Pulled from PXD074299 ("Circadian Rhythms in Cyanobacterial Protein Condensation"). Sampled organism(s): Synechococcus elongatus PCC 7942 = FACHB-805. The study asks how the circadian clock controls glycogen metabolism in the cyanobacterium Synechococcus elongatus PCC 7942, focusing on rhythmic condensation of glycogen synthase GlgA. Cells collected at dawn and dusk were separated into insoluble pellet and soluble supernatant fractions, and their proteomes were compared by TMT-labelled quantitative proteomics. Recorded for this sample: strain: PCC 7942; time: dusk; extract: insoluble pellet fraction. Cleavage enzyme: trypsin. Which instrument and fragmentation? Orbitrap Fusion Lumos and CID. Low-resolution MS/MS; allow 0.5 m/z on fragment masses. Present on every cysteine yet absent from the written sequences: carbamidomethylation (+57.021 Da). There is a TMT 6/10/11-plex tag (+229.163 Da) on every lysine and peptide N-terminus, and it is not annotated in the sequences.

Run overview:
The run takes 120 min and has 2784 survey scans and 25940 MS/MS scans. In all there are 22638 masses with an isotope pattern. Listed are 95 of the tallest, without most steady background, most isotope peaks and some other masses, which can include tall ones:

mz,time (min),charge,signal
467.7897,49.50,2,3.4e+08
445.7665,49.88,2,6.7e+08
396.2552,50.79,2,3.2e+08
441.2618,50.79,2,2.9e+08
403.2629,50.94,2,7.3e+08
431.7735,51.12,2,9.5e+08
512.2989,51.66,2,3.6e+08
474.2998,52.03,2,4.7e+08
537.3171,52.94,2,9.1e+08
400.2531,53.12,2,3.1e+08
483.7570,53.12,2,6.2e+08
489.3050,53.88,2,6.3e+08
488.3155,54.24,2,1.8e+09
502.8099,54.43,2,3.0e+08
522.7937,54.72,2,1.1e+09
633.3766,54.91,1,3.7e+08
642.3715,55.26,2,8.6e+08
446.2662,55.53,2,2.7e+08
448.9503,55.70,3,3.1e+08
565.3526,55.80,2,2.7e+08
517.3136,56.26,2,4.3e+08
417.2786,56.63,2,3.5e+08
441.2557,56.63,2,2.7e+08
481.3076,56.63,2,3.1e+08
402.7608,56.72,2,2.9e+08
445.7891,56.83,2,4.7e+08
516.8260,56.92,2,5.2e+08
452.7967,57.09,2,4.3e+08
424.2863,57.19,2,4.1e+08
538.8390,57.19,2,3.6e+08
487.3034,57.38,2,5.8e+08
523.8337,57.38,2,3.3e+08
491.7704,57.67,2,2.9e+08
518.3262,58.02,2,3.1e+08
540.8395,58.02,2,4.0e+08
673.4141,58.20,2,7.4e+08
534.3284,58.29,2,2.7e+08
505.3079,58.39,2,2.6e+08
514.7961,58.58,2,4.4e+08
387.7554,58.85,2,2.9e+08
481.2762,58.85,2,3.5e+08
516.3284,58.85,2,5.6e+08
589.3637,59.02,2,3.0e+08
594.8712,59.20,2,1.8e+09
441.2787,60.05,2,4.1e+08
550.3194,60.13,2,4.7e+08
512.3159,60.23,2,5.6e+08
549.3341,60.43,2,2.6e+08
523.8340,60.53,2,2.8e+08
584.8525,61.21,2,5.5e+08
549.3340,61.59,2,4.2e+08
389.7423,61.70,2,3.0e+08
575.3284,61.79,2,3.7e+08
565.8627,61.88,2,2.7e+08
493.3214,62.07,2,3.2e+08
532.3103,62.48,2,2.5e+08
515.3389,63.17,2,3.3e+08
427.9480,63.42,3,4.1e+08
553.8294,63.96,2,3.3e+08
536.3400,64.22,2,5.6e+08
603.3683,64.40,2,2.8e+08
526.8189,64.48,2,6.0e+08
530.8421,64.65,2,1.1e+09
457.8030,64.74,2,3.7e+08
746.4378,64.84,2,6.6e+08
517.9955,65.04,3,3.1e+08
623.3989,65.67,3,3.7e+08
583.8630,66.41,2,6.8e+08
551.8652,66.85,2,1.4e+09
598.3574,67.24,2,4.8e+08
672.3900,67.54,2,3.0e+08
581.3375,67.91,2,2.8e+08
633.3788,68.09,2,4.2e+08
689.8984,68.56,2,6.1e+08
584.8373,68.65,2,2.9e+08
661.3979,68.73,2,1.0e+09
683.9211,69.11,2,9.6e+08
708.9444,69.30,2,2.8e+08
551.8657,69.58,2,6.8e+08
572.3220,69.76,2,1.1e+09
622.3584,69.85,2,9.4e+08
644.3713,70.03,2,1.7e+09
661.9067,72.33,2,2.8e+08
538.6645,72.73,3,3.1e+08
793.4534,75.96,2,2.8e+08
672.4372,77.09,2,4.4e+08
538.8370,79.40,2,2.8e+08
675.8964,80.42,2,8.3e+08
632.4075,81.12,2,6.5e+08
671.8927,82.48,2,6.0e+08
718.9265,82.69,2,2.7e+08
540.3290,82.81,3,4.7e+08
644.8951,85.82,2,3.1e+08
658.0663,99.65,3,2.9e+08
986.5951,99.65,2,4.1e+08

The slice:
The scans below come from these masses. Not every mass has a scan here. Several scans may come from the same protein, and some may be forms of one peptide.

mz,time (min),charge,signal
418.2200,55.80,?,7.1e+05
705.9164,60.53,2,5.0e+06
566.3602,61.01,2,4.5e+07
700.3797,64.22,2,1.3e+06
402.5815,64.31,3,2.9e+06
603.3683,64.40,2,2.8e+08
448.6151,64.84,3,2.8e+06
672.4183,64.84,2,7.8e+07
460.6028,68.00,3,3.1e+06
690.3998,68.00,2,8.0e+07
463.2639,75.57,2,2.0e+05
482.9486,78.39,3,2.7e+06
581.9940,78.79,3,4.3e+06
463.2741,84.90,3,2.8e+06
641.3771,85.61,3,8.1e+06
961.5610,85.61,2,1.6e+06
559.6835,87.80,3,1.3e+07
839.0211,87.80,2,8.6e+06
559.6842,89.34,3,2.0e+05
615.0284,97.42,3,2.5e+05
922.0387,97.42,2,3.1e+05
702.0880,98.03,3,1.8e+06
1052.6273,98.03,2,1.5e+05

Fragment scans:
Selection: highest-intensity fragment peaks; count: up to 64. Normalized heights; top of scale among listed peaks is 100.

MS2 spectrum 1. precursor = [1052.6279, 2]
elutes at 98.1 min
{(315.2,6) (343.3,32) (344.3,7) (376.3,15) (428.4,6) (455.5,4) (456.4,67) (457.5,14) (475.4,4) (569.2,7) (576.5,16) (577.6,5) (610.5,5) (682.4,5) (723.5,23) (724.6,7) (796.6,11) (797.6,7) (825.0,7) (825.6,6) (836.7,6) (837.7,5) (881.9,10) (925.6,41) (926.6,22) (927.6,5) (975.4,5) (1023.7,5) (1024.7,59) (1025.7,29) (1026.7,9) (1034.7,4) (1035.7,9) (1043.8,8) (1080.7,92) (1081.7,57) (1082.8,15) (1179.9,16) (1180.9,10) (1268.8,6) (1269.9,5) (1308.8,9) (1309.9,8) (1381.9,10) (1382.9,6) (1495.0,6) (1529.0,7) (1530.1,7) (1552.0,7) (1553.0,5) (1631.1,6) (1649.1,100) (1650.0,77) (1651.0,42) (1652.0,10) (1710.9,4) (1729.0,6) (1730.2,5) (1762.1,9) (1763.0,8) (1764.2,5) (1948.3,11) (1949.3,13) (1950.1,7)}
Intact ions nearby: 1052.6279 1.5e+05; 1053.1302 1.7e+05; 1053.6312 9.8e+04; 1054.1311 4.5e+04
Annotated peaks:
mz,ion
376.3,y1
475.4,y2
576.5,y3
723.5,y4
836.7,y5
1080.7,y7
1179.9,y8
1308.8,y9
1495.0,y11
1552.0,y12
1649.1,y13
825.0,y13++
1762.1,y14
881.9,y14++
343.3,b1
456.4,b2
610.5,b4
796.6,b6
925.6,b7
1024.7,b8
1268.8,b10
1381.9,b11
1529.0,b12
1729.0,b14
1631.1,y13-H2O
1710.9,b14-H2O
315.2,a1
428.4,a2
1043.8,p-H2O++
457.5,b2 iso1
577.6,y3 iso1
724.6,y4 iso1
797.6,b6 iso1
926.6,b7 iso1
1025.7,b8 iso1
1081.7,y7 iso1
1180.9,y8 iso1
1269.9,b10 iso1
1309.9,y9 iso1
1382.9,b11 iso1
1530.1,b12 iso1
1553.0,y12 iso1
1650.0,y13 iso1
1763.0,y14 iso1
Call: LLPGGEEVPFLFTVK, very strong, 99%
Protein: Photosystem II extrinsic protein O (psbO, P11472)

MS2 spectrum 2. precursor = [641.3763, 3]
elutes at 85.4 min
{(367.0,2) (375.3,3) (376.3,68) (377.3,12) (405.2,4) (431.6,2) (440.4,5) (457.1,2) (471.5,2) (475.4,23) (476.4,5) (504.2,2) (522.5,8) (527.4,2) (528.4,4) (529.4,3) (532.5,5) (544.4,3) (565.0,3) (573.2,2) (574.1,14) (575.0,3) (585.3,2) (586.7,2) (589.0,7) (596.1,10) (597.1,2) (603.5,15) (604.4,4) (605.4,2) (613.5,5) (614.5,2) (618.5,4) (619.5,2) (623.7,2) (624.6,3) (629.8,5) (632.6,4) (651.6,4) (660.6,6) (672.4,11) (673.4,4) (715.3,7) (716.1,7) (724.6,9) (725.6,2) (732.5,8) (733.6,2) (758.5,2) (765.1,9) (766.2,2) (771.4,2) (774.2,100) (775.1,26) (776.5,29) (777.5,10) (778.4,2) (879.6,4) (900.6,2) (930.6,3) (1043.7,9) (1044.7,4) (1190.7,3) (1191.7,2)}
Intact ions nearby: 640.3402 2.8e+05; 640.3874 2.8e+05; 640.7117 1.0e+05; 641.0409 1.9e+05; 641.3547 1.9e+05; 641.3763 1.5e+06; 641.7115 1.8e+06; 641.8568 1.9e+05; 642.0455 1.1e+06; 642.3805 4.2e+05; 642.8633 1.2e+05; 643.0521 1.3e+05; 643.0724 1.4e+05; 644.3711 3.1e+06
Annotated peaks:
mz,ion
376.3,y1
475.4,y2
603.5,y3
732.5,y4
879.6,y5
574.1,y8++
624.6,y9++
471.5,b2
618.5,b3
776.5,b5
930.6,b7
1043.7,b8
1190.7,b9
596.1,b9++
724.6,b11++
774.2,b12++
765.1,b12-H2O++
377.3,y1 iso1
476.4,y2 iso1
604.4,y3 iso1
619.5,b3 iso1
733.6,y4 iso1
777.5,b5 iso1
1044.7,b8 iso1
1191.7,b9 iso1
Call: QLFGTPGLFEQVK, very strong, 99%
Protein: Uncharacterized protein (Synpcc7942_2469, Q31KC0)

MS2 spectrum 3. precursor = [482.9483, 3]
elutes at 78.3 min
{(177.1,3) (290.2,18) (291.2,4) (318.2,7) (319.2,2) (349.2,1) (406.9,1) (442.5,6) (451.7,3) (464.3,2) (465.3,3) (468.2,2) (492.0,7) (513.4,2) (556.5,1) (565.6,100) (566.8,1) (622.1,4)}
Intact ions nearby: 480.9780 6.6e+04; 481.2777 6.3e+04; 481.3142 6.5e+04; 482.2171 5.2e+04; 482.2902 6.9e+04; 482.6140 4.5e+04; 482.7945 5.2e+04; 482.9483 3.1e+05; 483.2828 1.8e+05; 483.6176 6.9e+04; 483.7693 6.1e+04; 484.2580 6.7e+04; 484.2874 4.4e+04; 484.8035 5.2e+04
Annotated peaks: -
Call: FIMNGAAHK, very weak, 35%
Protein: Chloramphenicol O-acetyltransferase (Synpcc7942_0704, Q31QD3), if the peptide is right

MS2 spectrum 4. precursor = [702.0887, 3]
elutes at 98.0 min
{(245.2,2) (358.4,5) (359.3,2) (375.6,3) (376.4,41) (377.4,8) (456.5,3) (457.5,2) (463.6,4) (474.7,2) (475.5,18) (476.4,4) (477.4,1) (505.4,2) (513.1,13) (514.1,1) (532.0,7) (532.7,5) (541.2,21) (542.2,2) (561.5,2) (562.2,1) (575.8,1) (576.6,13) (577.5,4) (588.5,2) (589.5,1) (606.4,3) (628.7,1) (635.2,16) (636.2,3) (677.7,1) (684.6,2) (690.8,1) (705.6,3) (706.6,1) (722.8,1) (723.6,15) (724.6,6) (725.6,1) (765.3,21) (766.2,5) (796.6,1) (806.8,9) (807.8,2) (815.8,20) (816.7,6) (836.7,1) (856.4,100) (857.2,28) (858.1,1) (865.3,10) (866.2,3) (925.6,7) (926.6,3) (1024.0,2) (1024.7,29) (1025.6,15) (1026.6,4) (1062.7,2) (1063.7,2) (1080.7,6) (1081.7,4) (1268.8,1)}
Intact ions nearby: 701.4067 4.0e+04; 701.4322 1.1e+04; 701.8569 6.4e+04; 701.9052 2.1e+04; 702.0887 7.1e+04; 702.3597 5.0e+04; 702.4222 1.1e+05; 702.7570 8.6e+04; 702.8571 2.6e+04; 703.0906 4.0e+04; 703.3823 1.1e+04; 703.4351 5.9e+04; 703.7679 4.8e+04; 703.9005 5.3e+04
Same neutral mass as scan 1, at another charge and at about the same time. Shared peaks include that scan's b7, b8, b10, y1, y2, y3, y4 and y7.
Annotated peaks:
mz,ion
376.4,y1
475.5,y2
576.6,y3
723.6,y4
1080.7,y7
541.2,y7++
456.5,b2
796.6,b6
925.6,b7
463.6,b7++
1024.7,b8
513.1,b8++
561.5,b9++
1268.8,b10
635.2,b10++
765.3,b12++
815.8,b13++
865.3,b14++
358.4,y1-H2O
705.6,y4-H2O
1062.7,y7-H2O
532.0,y7-H2O++
806.8,b13-H2O++
856.4,b14-H2O++
377.4,y1 iso1
476.4,y2 iso1
577.5,y3 iso1
706.6,y4-H2O iso1
724.6,y4 iso1
926.6,b7 iso1
1025.6,b8 iso1
1063.7,y7-H2O iso1
1081.7,y7 iso1
Call: LLPGGEEVPFLFTVK, very strong, 99%
Protein: Photosystem II extrinsic protein O (psbO, P11472)

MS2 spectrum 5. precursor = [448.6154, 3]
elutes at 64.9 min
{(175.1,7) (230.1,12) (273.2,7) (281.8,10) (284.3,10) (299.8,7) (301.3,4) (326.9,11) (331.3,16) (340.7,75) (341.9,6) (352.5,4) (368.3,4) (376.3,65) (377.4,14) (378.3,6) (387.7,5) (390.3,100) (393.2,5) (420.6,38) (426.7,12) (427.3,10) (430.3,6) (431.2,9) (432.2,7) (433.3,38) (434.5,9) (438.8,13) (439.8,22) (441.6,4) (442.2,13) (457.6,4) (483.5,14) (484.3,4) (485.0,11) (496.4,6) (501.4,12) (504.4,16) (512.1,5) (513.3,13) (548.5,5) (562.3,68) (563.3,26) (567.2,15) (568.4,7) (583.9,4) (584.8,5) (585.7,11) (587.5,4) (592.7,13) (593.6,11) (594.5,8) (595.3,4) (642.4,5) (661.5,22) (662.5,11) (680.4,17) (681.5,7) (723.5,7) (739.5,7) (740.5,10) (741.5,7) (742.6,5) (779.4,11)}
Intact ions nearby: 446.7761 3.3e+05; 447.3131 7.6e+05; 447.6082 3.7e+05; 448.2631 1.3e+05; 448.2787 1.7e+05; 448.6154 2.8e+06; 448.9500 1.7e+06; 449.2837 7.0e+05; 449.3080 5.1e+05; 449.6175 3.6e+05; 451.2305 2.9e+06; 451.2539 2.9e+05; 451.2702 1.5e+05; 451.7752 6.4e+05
Annotated peaks:
mz,ion
376.3,y1
433.3,y2
504.4,y3
501.4,b3
299.8,b4++
420.6,b6++
485.0,b8++
377.4,y1 iso1
434.5,y2 iso1
Call: GTIPLEAGK, strong, 90%
Protein: Photosystem II extrinsic protein O (psbO, P11472)

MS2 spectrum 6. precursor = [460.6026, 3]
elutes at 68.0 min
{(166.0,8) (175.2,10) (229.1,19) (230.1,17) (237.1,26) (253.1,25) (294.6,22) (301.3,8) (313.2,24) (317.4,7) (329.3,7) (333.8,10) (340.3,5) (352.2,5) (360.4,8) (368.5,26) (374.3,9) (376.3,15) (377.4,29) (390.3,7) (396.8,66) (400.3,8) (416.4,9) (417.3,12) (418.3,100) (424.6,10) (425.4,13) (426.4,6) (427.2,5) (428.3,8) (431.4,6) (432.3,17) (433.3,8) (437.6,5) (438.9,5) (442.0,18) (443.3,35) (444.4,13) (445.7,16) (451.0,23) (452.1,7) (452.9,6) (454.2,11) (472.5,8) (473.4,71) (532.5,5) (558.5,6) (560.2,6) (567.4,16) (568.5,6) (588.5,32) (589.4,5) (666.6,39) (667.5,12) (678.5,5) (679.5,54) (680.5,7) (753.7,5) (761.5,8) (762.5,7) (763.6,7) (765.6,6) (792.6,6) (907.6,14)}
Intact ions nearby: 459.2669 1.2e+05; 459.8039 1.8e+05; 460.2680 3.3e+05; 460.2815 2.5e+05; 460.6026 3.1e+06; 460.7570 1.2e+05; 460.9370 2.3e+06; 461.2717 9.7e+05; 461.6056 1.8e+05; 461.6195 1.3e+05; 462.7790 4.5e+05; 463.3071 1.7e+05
Annotated peaks:
mz,ion
376.3,y1
473.4,y2
588.5,y3
418.3,b2
679.5,b4
340.3,b4++
792.6,b5
396.8,b5++
907.6,b6
454.2,b6++
400.3,b2-H2O
390.3,a2
589.4,y3 iso1
680.5,b4 iso1
Call: TSNFLDPK, very strong, 99%
Protein: Photosystem II extrinsic protein O (psbO, P11472)

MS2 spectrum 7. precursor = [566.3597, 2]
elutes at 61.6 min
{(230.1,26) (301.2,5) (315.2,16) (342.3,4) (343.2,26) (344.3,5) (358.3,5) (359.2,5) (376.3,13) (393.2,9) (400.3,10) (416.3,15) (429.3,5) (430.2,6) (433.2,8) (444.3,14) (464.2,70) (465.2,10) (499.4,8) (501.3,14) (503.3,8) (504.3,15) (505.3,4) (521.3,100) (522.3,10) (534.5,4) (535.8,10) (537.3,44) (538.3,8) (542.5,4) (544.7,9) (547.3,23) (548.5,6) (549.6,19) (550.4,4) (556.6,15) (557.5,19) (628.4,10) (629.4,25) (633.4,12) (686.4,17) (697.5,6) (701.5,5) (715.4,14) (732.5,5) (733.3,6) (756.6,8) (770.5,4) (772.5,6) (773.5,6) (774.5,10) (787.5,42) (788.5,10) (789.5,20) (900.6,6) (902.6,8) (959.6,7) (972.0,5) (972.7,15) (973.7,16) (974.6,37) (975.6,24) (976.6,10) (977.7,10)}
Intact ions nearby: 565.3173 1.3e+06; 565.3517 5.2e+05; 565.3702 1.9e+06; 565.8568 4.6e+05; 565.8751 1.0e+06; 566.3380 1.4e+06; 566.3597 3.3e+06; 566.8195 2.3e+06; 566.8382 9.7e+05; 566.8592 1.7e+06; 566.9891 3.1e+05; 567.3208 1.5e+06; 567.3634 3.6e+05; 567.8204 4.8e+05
Annotated peaks:
mz,ion
376.3,y1
504.3,y3
633.4,y4
732.5,y5
789.5,y6
343.2,b1
400.3,b2
499.4,b3
628.4,b4
359.2,y1-NH3
429.3,y2-H2O
430.2,y2-NH3
715.4,y5-NH3
772.5,y6-NH3
315.2,a1
557.5,p-H2O++
505.3,y3 iso1
Call: LGVEGAK, moderate, 75%
Protein: Xaa-Pro aminopeptidase (Synpcc7942_0075, Q31S62), if the peptide is right

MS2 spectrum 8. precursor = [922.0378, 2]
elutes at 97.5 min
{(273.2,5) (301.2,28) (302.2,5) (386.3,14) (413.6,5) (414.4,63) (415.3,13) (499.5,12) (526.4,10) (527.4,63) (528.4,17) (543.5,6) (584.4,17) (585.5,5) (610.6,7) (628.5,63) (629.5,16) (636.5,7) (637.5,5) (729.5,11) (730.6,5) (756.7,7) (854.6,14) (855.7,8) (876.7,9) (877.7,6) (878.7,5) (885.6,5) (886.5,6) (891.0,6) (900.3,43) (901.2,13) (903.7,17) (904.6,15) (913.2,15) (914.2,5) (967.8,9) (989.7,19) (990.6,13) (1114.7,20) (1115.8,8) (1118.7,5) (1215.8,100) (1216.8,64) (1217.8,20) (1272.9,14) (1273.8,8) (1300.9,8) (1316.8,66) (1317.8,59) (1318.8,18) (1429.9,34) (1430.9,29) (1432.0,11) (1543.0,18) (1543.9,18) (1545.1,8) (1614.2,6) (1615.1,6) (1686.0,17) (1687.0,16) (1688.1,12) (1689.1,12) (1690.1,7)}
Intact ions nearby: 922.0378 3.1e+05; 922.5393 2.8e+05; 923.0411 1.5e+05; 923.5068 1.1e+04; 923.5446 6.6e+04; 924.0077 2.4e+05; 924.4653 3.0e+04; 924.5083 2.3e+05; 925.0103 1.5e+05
Annotated peaks:
mz,ion
543.5,y5
729.5,y6
876.7,y7
989.7,y8
1118.7,y9
1215.8,y10
1316.8,y11
1429.9,y12
1543.0,y13
301.2,b1
414.4,b2
527.4,b3
628.5,b4
854.6,b6
967.8,b7
1114.7,b8
1300.9,b9
526.4,y5-NH3
610.6,b4-H2O
273.2,a1
386.3,a2
499.5,a3
1272.9,a9
913.2,p-H2O++
415.3,b2 iso1
528.4,b3 iso1
629.5,b4 iso1
730.6,y6 iso1
855.7,b6 iso1
877.7,y7 iso1
990.6,y8 iso1
1115.8,b8 iso1
1216.8,y10 iso1
1317.8,y11 iso1
1430.9,y12 iso1
1543.9,y13 iso1
Call: ALITPELFWTGPLR, very strong, 99%
Protein: Probable peptidase (Synpcc7942_1925, Q31LW4)

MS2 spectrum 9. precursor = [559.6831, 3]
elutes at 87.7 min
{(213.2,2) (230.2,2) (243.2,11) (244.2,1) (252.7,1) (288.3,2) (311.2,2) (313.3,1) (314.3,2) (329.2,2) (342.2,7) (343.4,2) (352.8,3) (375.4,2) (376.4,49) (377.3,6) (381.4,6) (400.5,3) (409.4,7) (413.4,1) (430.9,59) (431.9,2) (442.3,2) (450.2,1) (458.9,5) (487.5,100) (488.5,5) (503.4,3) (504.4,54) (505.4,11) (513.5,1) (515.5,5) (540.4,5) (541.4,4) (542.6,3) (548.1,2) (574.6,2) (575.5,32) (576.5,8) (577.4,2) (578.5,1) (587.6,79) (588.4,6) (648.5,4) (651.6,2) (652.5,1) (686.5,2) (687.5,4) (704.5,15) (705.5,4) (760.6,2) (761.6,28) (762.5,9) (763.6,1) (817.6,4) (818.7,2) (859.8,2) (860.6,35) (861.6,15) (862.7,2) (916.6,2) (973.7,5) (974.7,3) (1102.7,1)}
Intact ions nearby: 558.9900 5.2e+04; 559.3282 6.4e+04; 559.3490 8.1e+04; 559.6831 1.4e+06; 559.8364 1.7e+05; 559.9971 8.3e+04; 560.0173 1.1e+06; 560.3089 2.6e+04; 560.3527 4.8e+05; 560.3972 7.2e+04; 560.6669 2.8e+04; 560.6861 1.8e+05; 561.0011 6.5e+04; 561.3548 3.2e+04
Annotated peaks:
mz,ion
376.4,y1
504.4,y2
575.5,y3
704.5,y4
352.8,y4++
817.6,y5
409.4,y5++
916.6,y6
458.9,y6++
515.5,y7++
648.5,b4
761.6,b5
381.4,b5++
860.6,b6
430.9,b6++
973.7,b7
487.5,b7++
1102.7,b8
587.6,b9++
651.6,b10++
687.5,y4-NH3
377.3,y1 iso1
505.4,y2 iso1
576.5,y3 iso1
705.5,y4 iso1
762.5,b5 iso1
818.7,y5 iso1
861.6,b6 iso1
974.7,b7 iso1
Call: ALYAIVLEAQK, very strong, 99%
Protein: Xaa-Pro aminopeptidase (Synpcc7942_0075, Q31S62)

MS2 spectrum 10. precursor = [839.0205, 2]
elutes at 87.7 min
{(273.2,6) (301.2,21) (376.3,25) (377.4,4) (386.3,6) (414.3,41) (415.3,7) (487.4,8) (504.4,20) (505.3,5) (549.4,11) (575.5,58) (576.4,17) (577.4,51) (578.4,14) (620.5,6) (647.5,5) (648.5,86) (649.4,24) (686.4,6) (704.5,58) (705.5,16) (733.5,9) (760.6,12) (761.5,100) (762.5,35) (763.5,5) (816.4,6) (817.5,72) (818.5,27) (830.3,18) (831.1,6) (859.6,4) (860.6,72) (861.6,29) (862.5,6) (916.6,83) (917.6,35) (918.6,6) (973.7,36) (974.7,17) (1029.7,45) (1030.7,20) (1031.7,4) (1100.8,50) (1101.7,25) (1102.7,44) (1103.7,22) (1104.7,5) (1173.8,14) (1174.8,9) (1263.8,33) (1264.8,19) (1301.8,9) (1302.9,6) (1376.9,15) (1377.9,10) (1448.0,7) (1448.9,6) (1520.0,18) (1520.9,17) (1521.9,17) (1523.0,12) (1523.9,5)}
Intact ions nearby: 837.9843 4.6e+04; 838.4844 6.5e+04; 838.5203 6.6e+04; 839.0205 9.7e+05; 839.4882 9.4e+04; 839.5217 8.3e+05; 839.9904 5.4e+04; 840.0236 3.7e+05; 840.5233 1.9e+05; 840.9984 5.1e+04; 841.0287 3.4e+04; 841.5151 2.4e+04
The same neutral mass as scan 9, at another charge and at about the same time. Shared peaks include that scan's b7, b8, y1, y2, y3, y4, y5 and y6.
Annotated peaks:
mz,ion
376.3,y1
504.4,y2
575.5,y3
704.5,y4
817.5,y5
916.6,y6
1029.7,y7
1100.8,y8
1263.8,y9
1376.9,y10
301.2,b1
414.3,b2
577.4,b3
648.5,b4
761.5,b5
860.6,b6
973.7,b7
1102.7,b8
1173.8,b9
1301.8,b10
487.4,y2-NH3
686.4,y4-H2O
273.2,a1
386.3,a2
549.4,a3
620.5,a4
830.3,p-H2O++
377.4,y1 iso1
415.3,b2 iso1
505.3,y2 iso1
576.4,y3 iso1
578.4,b3 iso1
649.4,b4 iso1
705.5,y4 iso1
762.5,b5 iso1
818.5,y5 iso1
861.6,b6 iso1
917.6,y6 iso1
974.7,b7 iso1
1030.7,y7 iso1
1101.7,y8 iso1
1103.7,b8 iso1
1174.8,b9 iso1
1264.8,y9 iso1
1302.9,b10 iso1
1377.9,y10 iso1
Call: ALYAIVLEAQK, very strong, 99%
Protein: Xaa-Pro aminopeptidase (Synpcc7942_0075, Q31S62)

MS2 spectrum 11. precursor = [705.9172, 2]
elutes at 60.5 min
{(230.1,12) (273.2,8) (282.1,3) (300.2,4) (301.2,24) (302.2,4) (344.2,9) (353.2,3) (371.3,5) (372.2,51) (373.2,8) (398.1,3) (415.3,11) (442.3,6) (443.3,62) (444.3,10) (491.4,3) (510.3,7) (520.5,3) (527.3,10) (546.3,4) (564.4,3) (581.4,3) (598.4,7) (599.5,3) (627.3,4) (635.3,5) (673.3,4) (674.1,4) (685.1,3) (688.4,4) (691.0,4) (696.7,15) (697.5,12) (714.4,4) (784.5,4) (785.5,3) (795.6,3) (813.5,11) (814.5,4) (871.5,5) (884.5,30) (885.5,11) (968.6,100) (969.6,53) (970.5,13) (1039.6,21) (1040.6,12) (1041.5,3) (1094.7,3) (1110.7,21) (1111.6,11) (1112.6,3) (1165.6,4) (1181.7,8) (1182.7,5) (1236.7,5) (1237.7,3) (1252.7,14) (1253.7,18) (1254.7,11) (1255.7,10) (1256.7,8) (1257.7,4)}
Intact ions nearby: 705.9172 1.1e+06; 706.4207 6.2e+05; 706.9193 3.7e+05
Annotated peaks:
mz,ion
527.3,y5
598.4,y6
784.5,y8
871.5,y9
968.6,y10
1039.6,y11
520.5,y11++
1110.7,y12
301.2,b1
372.2,b2
443.3,b3
627.3,b5
714.4,b6
813.5,b7
884.5,b8
1094.7,b10
1165.6,b11
1236.7,b12
300.2,y3-NH3
510.3,y5-NH3
581.4,y6-NH3
795.6,b7-H2O
273.2,a1
344.2,a2
415.3,a3
373.2,b2 iso1
444.3,b3 iso1
814.5,b7 iso1
885.5,b8 iso1
969.6,y10 iso1
1040.6,y11 iso1
1111.6,y12 iso1
1237.7,b12 iso1
Call: AAAPSSVAPLAAR, very strong, 99%
Protein: Uncharacterized protein (Synpcc7942_2469, Q31KC0)

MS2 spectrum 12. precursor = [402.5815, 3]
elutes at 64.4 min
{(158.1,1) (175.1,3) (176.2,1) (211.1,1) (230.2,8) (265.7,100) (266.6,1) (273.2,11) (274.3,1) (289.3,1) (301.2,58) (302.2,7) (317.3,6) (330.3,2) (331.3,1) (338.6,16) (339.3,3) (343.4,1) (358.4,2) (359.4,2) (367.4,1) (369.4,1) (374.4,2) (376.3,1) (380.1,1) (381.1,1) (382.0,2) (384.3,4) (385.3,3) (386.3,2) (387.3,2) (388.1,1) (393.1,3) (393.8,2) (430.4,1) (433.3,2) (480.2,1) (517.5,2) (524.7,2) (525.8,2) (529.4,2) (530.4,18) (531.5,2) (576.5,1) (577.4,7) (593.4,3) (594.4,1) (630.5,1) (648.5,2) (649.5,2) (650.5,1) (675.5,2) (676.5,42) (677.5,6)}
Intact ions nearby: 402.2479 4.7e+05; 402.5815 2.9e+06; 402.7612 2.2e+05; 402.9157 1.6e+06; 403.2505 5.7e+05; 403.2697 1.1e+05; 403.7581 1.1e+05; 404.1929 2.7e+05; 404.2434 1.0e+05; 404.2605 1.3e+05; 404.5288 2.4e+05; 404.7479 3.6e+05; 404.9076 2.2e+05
Annotated peaks:
mz,ion
530.4,y3
265.7,y3++
301.2,b1
577.4,b3
676.5,b4
338.6,b4++
358.4,y1-H2O
273.2,a1
531.5,y3 iso1
677.5,b4 iso1
Call: AEFVPGK, very strong, 98%
Protein: Photosystem II extrinsic protein O (psbO, P11472)

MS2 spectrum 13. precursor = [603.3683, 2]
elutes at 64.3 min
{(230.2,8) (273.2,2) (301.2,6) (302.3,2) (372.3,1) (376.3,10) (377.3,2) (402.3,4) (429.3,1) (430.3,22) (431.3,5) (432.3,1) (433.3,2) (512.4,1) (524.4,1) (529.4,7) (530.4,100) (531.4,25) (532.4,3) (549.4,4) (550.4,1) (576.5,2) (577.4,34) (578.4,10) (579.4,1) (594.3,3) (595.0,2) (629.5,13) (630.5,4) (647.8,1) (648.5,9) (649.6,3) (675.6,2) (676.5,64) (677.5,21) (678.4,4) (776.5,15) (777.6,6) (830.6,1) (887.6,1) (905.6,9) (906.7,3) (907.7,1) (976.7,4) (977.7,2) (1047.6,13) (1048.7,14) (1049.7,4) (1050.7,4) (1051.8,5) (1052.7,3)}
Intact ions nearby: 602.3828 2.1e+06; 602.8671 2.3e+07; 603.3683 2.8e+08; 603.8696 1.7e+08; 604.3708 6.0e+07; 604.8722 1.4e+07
Same neutral mass as scan 12, in a different charge state and at about the same time. Recurring here: that scan's b1, b3, b4 and y3.
Annotated peaks:
mz,ion
376.3,y1
433.3,y2
530.4,y3
629.5,y4
776.5,y5
905.6,y6
301.2,b1
430.3,b2
577.4,b3
676.5,b4
830.6,b6
512.4,y3-H2O
887.6,y6-H2O
402.3,a2
549.4,a3
648.5,a4
377.3,y1 iso1
431.3,b2 iso1
531.4,y3 iso1
578.4,b3 iso1
630.5,y4 iso1
677.5,b4 iso1
777.6,y5 iso1
906.7,y6 iso1
Call: AEFVPGK, very strong, 99%
Protein: Photosystem II extrinsic protein O (psbO, P11472)

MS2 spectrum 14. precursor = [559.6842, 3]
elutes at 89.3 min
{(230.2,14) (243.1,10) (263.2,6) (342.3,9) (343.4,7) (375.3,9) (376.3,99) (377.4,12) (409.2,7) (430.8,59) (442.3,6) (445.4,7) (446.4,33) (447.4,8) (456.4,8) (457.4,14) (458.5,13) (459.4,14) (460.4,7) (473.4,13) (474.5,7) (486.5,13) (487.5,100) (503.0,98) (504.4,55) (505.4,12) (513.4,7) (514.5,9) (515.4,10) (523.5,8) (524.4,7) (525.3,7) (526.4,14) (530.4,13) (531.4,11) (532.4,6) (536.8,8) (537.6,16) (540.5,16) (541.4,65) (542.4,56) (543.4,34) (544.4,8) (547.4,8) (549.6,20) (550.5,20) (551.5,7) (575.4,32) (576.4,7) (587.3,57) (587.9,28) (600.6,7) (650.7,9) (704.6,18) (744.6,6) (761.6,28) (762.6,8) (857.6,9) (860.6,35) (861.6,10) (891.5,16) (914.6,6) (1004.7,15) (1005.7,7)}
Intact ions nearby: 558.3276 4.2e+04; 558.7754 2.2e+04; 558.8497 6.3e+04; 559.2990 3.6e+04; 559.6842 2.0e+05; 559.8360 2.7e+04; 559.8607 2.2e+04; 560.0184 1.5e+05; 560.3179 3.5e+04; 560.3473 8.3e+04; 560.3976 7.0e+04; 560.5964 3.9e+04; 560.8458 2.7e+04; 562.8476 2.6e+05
Same precursor as scan 9, but 2 min later. Shared peaks include that scan's b7++, b9++, y1, y2, y3, y4, y5++ and y7++.
Annotated peaks:
mz,ion
376.3,y1
504.4,y2
575.4,y3
704.6,y4
409.2,y5++
515.4,y7++
761.6,b5
860.6,b6
430.8,b6++
487.5,b7++
587.3,b9++
377.4,y1 iso1
505.4,y2 iso1
576.4,y3 iso1
762.6,b5 iso1
861.6,b6 iso1
Call: ALYAIVLEAQK, very strong, 99%
Protein: Xaa-Pro aminopeptidase (Synpcc7942_0075, Q31S62)

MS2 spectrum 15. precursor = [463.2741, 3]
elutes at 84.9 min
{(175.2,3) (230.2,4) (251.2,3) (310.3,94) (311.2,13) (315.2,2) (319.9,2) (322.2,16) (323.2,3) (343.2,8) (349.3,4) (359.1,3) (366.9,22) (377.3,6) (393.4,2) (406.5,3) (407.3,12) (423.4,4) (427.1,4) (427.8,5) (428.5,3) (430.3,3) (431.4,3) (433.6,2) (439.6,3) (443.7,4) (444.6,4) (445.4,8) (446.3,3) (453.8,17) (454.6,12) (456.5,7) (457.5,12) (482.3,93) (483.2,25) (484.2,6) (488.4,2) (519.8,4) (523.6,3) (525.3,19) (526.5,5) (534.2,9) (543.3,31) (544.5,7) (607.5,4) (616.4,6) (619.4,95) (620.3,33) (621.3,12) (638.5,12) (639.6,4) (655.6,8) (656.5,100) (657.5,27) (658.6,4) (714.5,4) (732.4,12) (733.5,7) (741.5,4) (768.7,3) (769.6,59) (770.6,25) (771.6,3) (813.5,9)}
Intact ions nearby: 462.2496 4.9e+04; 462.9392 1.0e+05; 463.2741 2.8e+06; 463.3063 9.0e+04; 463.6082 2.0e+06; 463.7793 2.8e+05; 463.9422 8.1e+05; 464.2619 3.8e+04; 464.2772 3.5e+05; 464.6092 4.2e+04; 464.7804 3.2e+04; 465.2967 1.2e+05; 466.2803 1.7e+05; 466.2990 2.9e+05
Annotated peaks:
mz,ion
175.2,y1
322.2,y2
482.3,y3
619.4,y4
310.3,y4++
732.4,y5
366.9,y5++
423.4,y6++
343.2,b1
456.5,b2
543.3,b3
656.5,b4
769.6,b5
453.8,b6++
534.2,b7++
607.5,b8++
638.5,b4-H2O
457.5,p-H2O+++
483.2,y3 iso1
544.5,b3 iso1
620.3,y4 iso1
639.6,b4-H2O iso1
657.5,b4 iso1
770.6,b5 iso1
Call: LISLLHCFR, very strong, 99%
Protein: RfaE bifunctional protein, domain I (Synpcc7942_2339, Q31KQ0)

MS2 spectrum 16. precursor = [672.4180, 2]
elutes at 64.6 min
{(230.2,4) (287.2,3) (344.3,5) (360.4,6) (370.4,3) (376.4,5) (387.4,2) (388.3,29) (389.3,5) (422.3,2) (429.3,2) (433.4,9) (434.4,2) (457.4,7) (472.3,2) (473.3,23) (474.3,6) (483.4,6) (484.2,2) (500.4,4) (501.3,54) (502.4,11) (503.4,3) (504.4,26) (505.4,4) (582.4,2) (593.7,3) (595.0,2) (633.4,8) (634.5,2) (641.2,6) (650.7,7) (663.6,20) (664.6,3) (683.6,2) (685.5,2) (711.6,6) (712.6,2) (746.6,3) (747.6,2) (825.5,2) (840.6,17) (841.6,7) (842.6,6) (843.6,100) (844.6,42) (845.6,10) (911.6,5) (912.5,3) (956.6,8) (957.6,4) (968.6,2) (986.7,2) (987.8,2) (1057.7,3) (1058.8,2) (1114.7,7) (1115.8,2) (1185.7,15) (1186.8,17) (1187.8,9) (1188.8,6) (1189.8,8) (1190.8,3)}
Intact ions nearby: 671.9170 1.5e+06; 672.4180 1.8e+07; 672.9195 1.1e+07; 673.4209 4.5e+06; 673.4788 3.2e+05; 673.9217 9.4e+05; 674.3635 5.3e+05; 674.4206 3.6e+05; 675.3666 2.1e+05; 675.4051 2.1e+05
Same neutral mass as scan 5, in a different charge state and at about the same time. Shared peaks include scan 5's b3, y1, y2 and y3.
Annotated peaks:
mz,ion
376.4,y1
433.4,y2
504.4,y3
633.4,y4
746.6,y5
843.6,y6
956.6,y7
1057.7,y8
287.2,b1
388.3,b2
501.3,b3
711.6,b5
840.6,b6
911.6,b7
968.6,b8
825.5,y6-H2O
370.4,b2-H2O
483.4,b3-H2O
360.4,a2
473.3,a3
663.6,p-H2O++
389.3,b2 iso1
434.4,y2 iso1
484.2,b3-H2O iso1
502.4,b3 iso1
505.4,y3 iso1
634.5,y4 iso1
712.6,b5 iso1
747.6,y5 iso1
841.6,b6 iso1
844.6,y6 iso1
912.5,b7 iso1
957.6,y7 iso1
1058.8,y8 iso1
Call: GTIPLEAGK, very strong, 99%
Protein: Photosystem II extrinsic protein O (psbO, P11472)

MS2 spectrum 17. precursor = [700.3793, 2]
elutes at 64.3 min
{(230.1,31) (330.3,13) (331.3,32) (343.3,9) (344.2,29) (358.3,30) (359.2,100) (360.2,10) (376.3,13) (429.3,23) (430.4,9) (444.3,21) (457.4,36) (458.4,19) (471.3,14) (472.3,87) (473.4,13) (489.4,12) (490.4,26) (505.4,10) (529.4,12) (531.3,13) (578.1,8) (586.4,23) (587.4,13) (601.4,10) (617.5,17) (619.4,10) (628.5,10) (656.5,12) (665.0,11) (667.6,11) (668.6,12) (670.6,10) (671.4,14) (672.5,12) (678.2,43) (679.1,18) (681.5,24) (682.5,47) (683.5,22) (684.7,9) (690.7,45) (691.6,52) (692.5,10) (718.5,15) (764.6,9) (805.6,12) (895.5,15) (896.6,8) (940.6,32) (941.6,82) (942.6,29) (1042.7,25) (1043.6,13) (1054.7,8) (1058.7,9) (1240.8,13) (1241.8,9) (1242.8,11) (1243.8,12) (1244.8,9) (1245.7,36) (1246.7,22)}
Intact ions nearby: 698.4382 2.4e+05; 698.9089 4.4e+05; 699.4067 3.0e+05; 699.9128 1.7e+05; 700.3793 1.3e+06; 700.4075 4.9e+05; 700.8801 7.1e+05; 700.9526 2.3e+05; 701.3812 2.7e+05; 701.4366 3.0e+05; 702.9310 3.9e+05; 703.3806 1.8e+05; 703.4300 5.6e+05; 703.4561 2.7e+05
Annotated peaks:
mz,ion
682.5,y6
895.5,y9
1042.7,y10
358.3,b1
505.4,b2
619.4,b4
718.5,b5
805.6,b6
764.6,y7-NH3
601.4,b4-H2O
330.3,a1
691.6,p-H2O++
683.5,y6 iso1
896.6,y9 iso1
1043.6,y10 iso1
Call: QFGGVSYGTVR, weak, 60%
Protein: Probable porin major outer membrane protein (Synpcc7942_1635, Q31MQ4), if the peptide is right

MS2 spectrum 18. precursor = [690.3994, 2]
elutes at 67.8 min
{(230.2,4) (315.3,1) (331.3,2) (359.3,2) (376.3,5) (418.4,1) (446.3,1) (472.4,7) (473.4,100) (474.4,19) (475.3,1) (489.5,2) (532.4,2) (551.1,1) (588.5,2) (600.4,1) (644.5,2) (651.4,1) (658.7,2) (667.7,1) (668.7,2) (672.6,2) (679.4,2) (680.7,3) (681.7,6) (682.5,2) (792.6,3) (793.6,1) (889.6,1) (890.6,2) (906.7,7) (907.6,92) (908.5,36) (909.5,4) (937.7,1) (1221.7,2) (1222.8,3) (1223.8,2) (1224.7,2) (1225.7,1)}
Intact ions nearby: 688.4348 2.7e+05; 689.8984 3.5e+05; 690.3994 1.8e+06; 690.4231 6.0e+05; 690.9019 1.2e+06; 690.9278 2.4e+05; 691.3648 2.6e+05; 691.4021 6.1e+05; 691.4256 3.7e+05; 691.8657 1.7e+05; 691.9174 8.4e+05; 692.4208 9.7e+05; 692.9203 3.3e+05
Same neutral mass as scan 6, at another charge and at about the same time. Recurring here: scan 6's b2, b4, b5, b6, y1 and y2.
Annotated peaks:
mz,ion
376.3,y1
473.4,y2
418.4,b2
532.4,b3
679.4,b4
792.6,b5
907.6,b6
359.3,y1-NH3
890.6,b6-NH3
681.7,p-H2O++
474.4,y2 iso1
793.6,b5 iso1
908.5,b6 iso1
Call: TSNFLDPK, very strong, 99%
Protein: Photosystem II extrinsic protein O (psbO, P11472)

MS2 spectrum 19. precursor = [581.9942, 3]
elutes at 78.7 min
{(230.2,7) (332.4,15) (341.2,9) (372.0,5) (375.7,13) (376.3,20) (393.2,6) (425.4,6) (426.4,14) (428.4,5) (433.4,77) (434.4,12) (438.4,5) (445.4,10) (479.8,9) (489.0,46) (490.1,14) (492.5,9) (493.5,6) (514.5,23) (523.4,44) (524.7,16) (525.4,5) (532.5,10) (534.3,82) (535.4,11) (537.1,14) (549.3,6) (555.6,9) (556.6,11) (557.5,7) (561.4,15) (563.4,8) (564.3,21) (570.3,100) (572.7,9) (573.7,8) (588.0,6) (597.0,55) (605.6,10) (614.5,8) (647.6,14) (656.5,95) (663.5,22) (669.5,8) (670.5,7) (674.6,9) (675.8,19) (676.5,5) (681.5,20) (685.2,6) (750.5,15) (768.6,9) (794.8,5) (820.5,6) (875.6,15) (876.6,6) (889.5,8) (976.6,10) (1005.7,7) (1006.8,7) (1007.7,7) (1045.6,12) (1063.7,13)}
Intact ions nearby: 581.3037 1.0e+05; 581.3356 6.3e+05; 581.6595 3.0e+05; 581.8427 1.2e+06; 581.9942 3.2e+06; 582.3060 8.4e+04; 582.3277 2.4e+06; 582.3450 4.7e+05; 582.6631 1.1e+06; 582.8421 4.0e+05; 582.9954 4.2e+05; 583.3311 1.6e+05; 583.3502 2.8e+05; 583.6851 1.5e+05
Annotated peaks:
mz,ion
376.3,y1
433.4,y2
534.3,y3
681.5,y4
768.6,y5
492.5,y7++
614.5,b4
875.6,b6
438.4,b6++
976.6,b7
489.0,b7++
1063.7,b8
532.5,b8++
656.5,b10++
685.2,b11++
663.5,y4-H2O
750.5,y5-H2O
426.4,y6-H2O++
1045.6,b8-H2O
523.4,b8-H2O++
597.0,b9-H2O++
647.6,b10-H2O++
434.4,y2 iso1
535.4,y3 iso1
876.6,b6 iso1
Call: VGLDFNTSFTGK, very strong, 99%
Protein: Probable porin major outer membrane protein (Synpcc7942_1635, Q31MQ4)

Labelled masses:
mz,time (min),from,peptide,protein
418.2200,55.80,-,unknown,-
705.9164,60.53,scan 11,AAAPSSVAPLAAR,Uncharacterized protein (Q31KC0)
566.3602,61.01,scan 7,LGVEGAK (uncertain),"Xaa-Pro aminopeptidase (Q31S62), if the peptide is right"
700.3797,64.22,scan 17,QFGGVSYGTVR (uncertain),"Probable porin major outer membrane protein (Q31MQ4), if the peptide is right"
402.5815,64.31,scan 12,AEFVPGK,psbO
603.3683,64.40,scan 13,AEFVPGK,psbO
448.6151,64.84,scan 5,GTIPLEAGK,psbO
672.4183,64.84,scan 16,GTIPLEAGK,psbO
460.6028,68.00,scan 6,TSNFLDPK,psbO
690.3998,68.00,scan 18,TSNFLDPK,psbO
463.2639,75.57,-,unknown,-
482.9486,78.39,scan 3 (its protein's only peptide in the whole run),FIMNGAAHK (only a guess),"Chloramphenicol O-acetyltransferase (Q31QD3), if the peptide is right (rests on one peptide)"
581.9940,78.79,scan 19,VGLDFNTSFTGK,Probable porin major outer membrane protein (Q31MQ4)
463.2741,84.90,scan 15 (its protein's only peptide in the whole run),LISLLHCFR,"RfaE bifunctional protein, domain I (Q31KQ0) (rests on one peptide)"
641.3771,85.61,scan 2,QLFGTPGLFEQVK,Uncharacterized protein (Q31KC0)
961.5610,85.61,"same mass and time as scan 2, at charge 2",QLFGTPGLFEQVK,Uncharacterized protein (Q31KC0)
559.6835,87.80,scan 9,ALYAIVLEAQK,Xaa-Pro aminopeptidase (Q31S62)
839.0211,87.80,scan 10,ALYAIVLEAQK,Xaa-Pro aminopeptidase (Q31S62)
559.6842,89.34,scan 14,ALYAIVLEAQK,Xaa-Pro aminopeptidase (Q31S62)
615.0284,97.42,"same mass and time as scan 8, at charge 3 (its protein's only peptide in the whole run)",ALITPELFWTGPLR,Probable peptidase (Q31LW4) (rests on one peptide)
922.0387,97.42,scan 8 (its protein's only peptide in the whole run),ALITPELFWTGPLR,Probable peptidase (Q31LW4) (rests on one peptide)
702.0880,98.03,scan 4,LLPGGEEVPFLFTVK,psbO
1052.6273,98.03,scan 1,LLPGGEEVPFLFTVK,psbO

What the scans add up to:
- Scans 1, 4, 5, 6, 12, 13, 16 and 18: 4 peptides of Photosystem II extrinsic protein O (psbO, P11472). These scans cover residues 56-64, 91-97, 137-151 and 181-188 of its 277 residues.
- Scans 2 and 11: 2 peptides of Uncharacterized protein (Synpcc7942_2469, Q31KC0). These scans cover residues 2-14 and 153-165 of its 256 residues.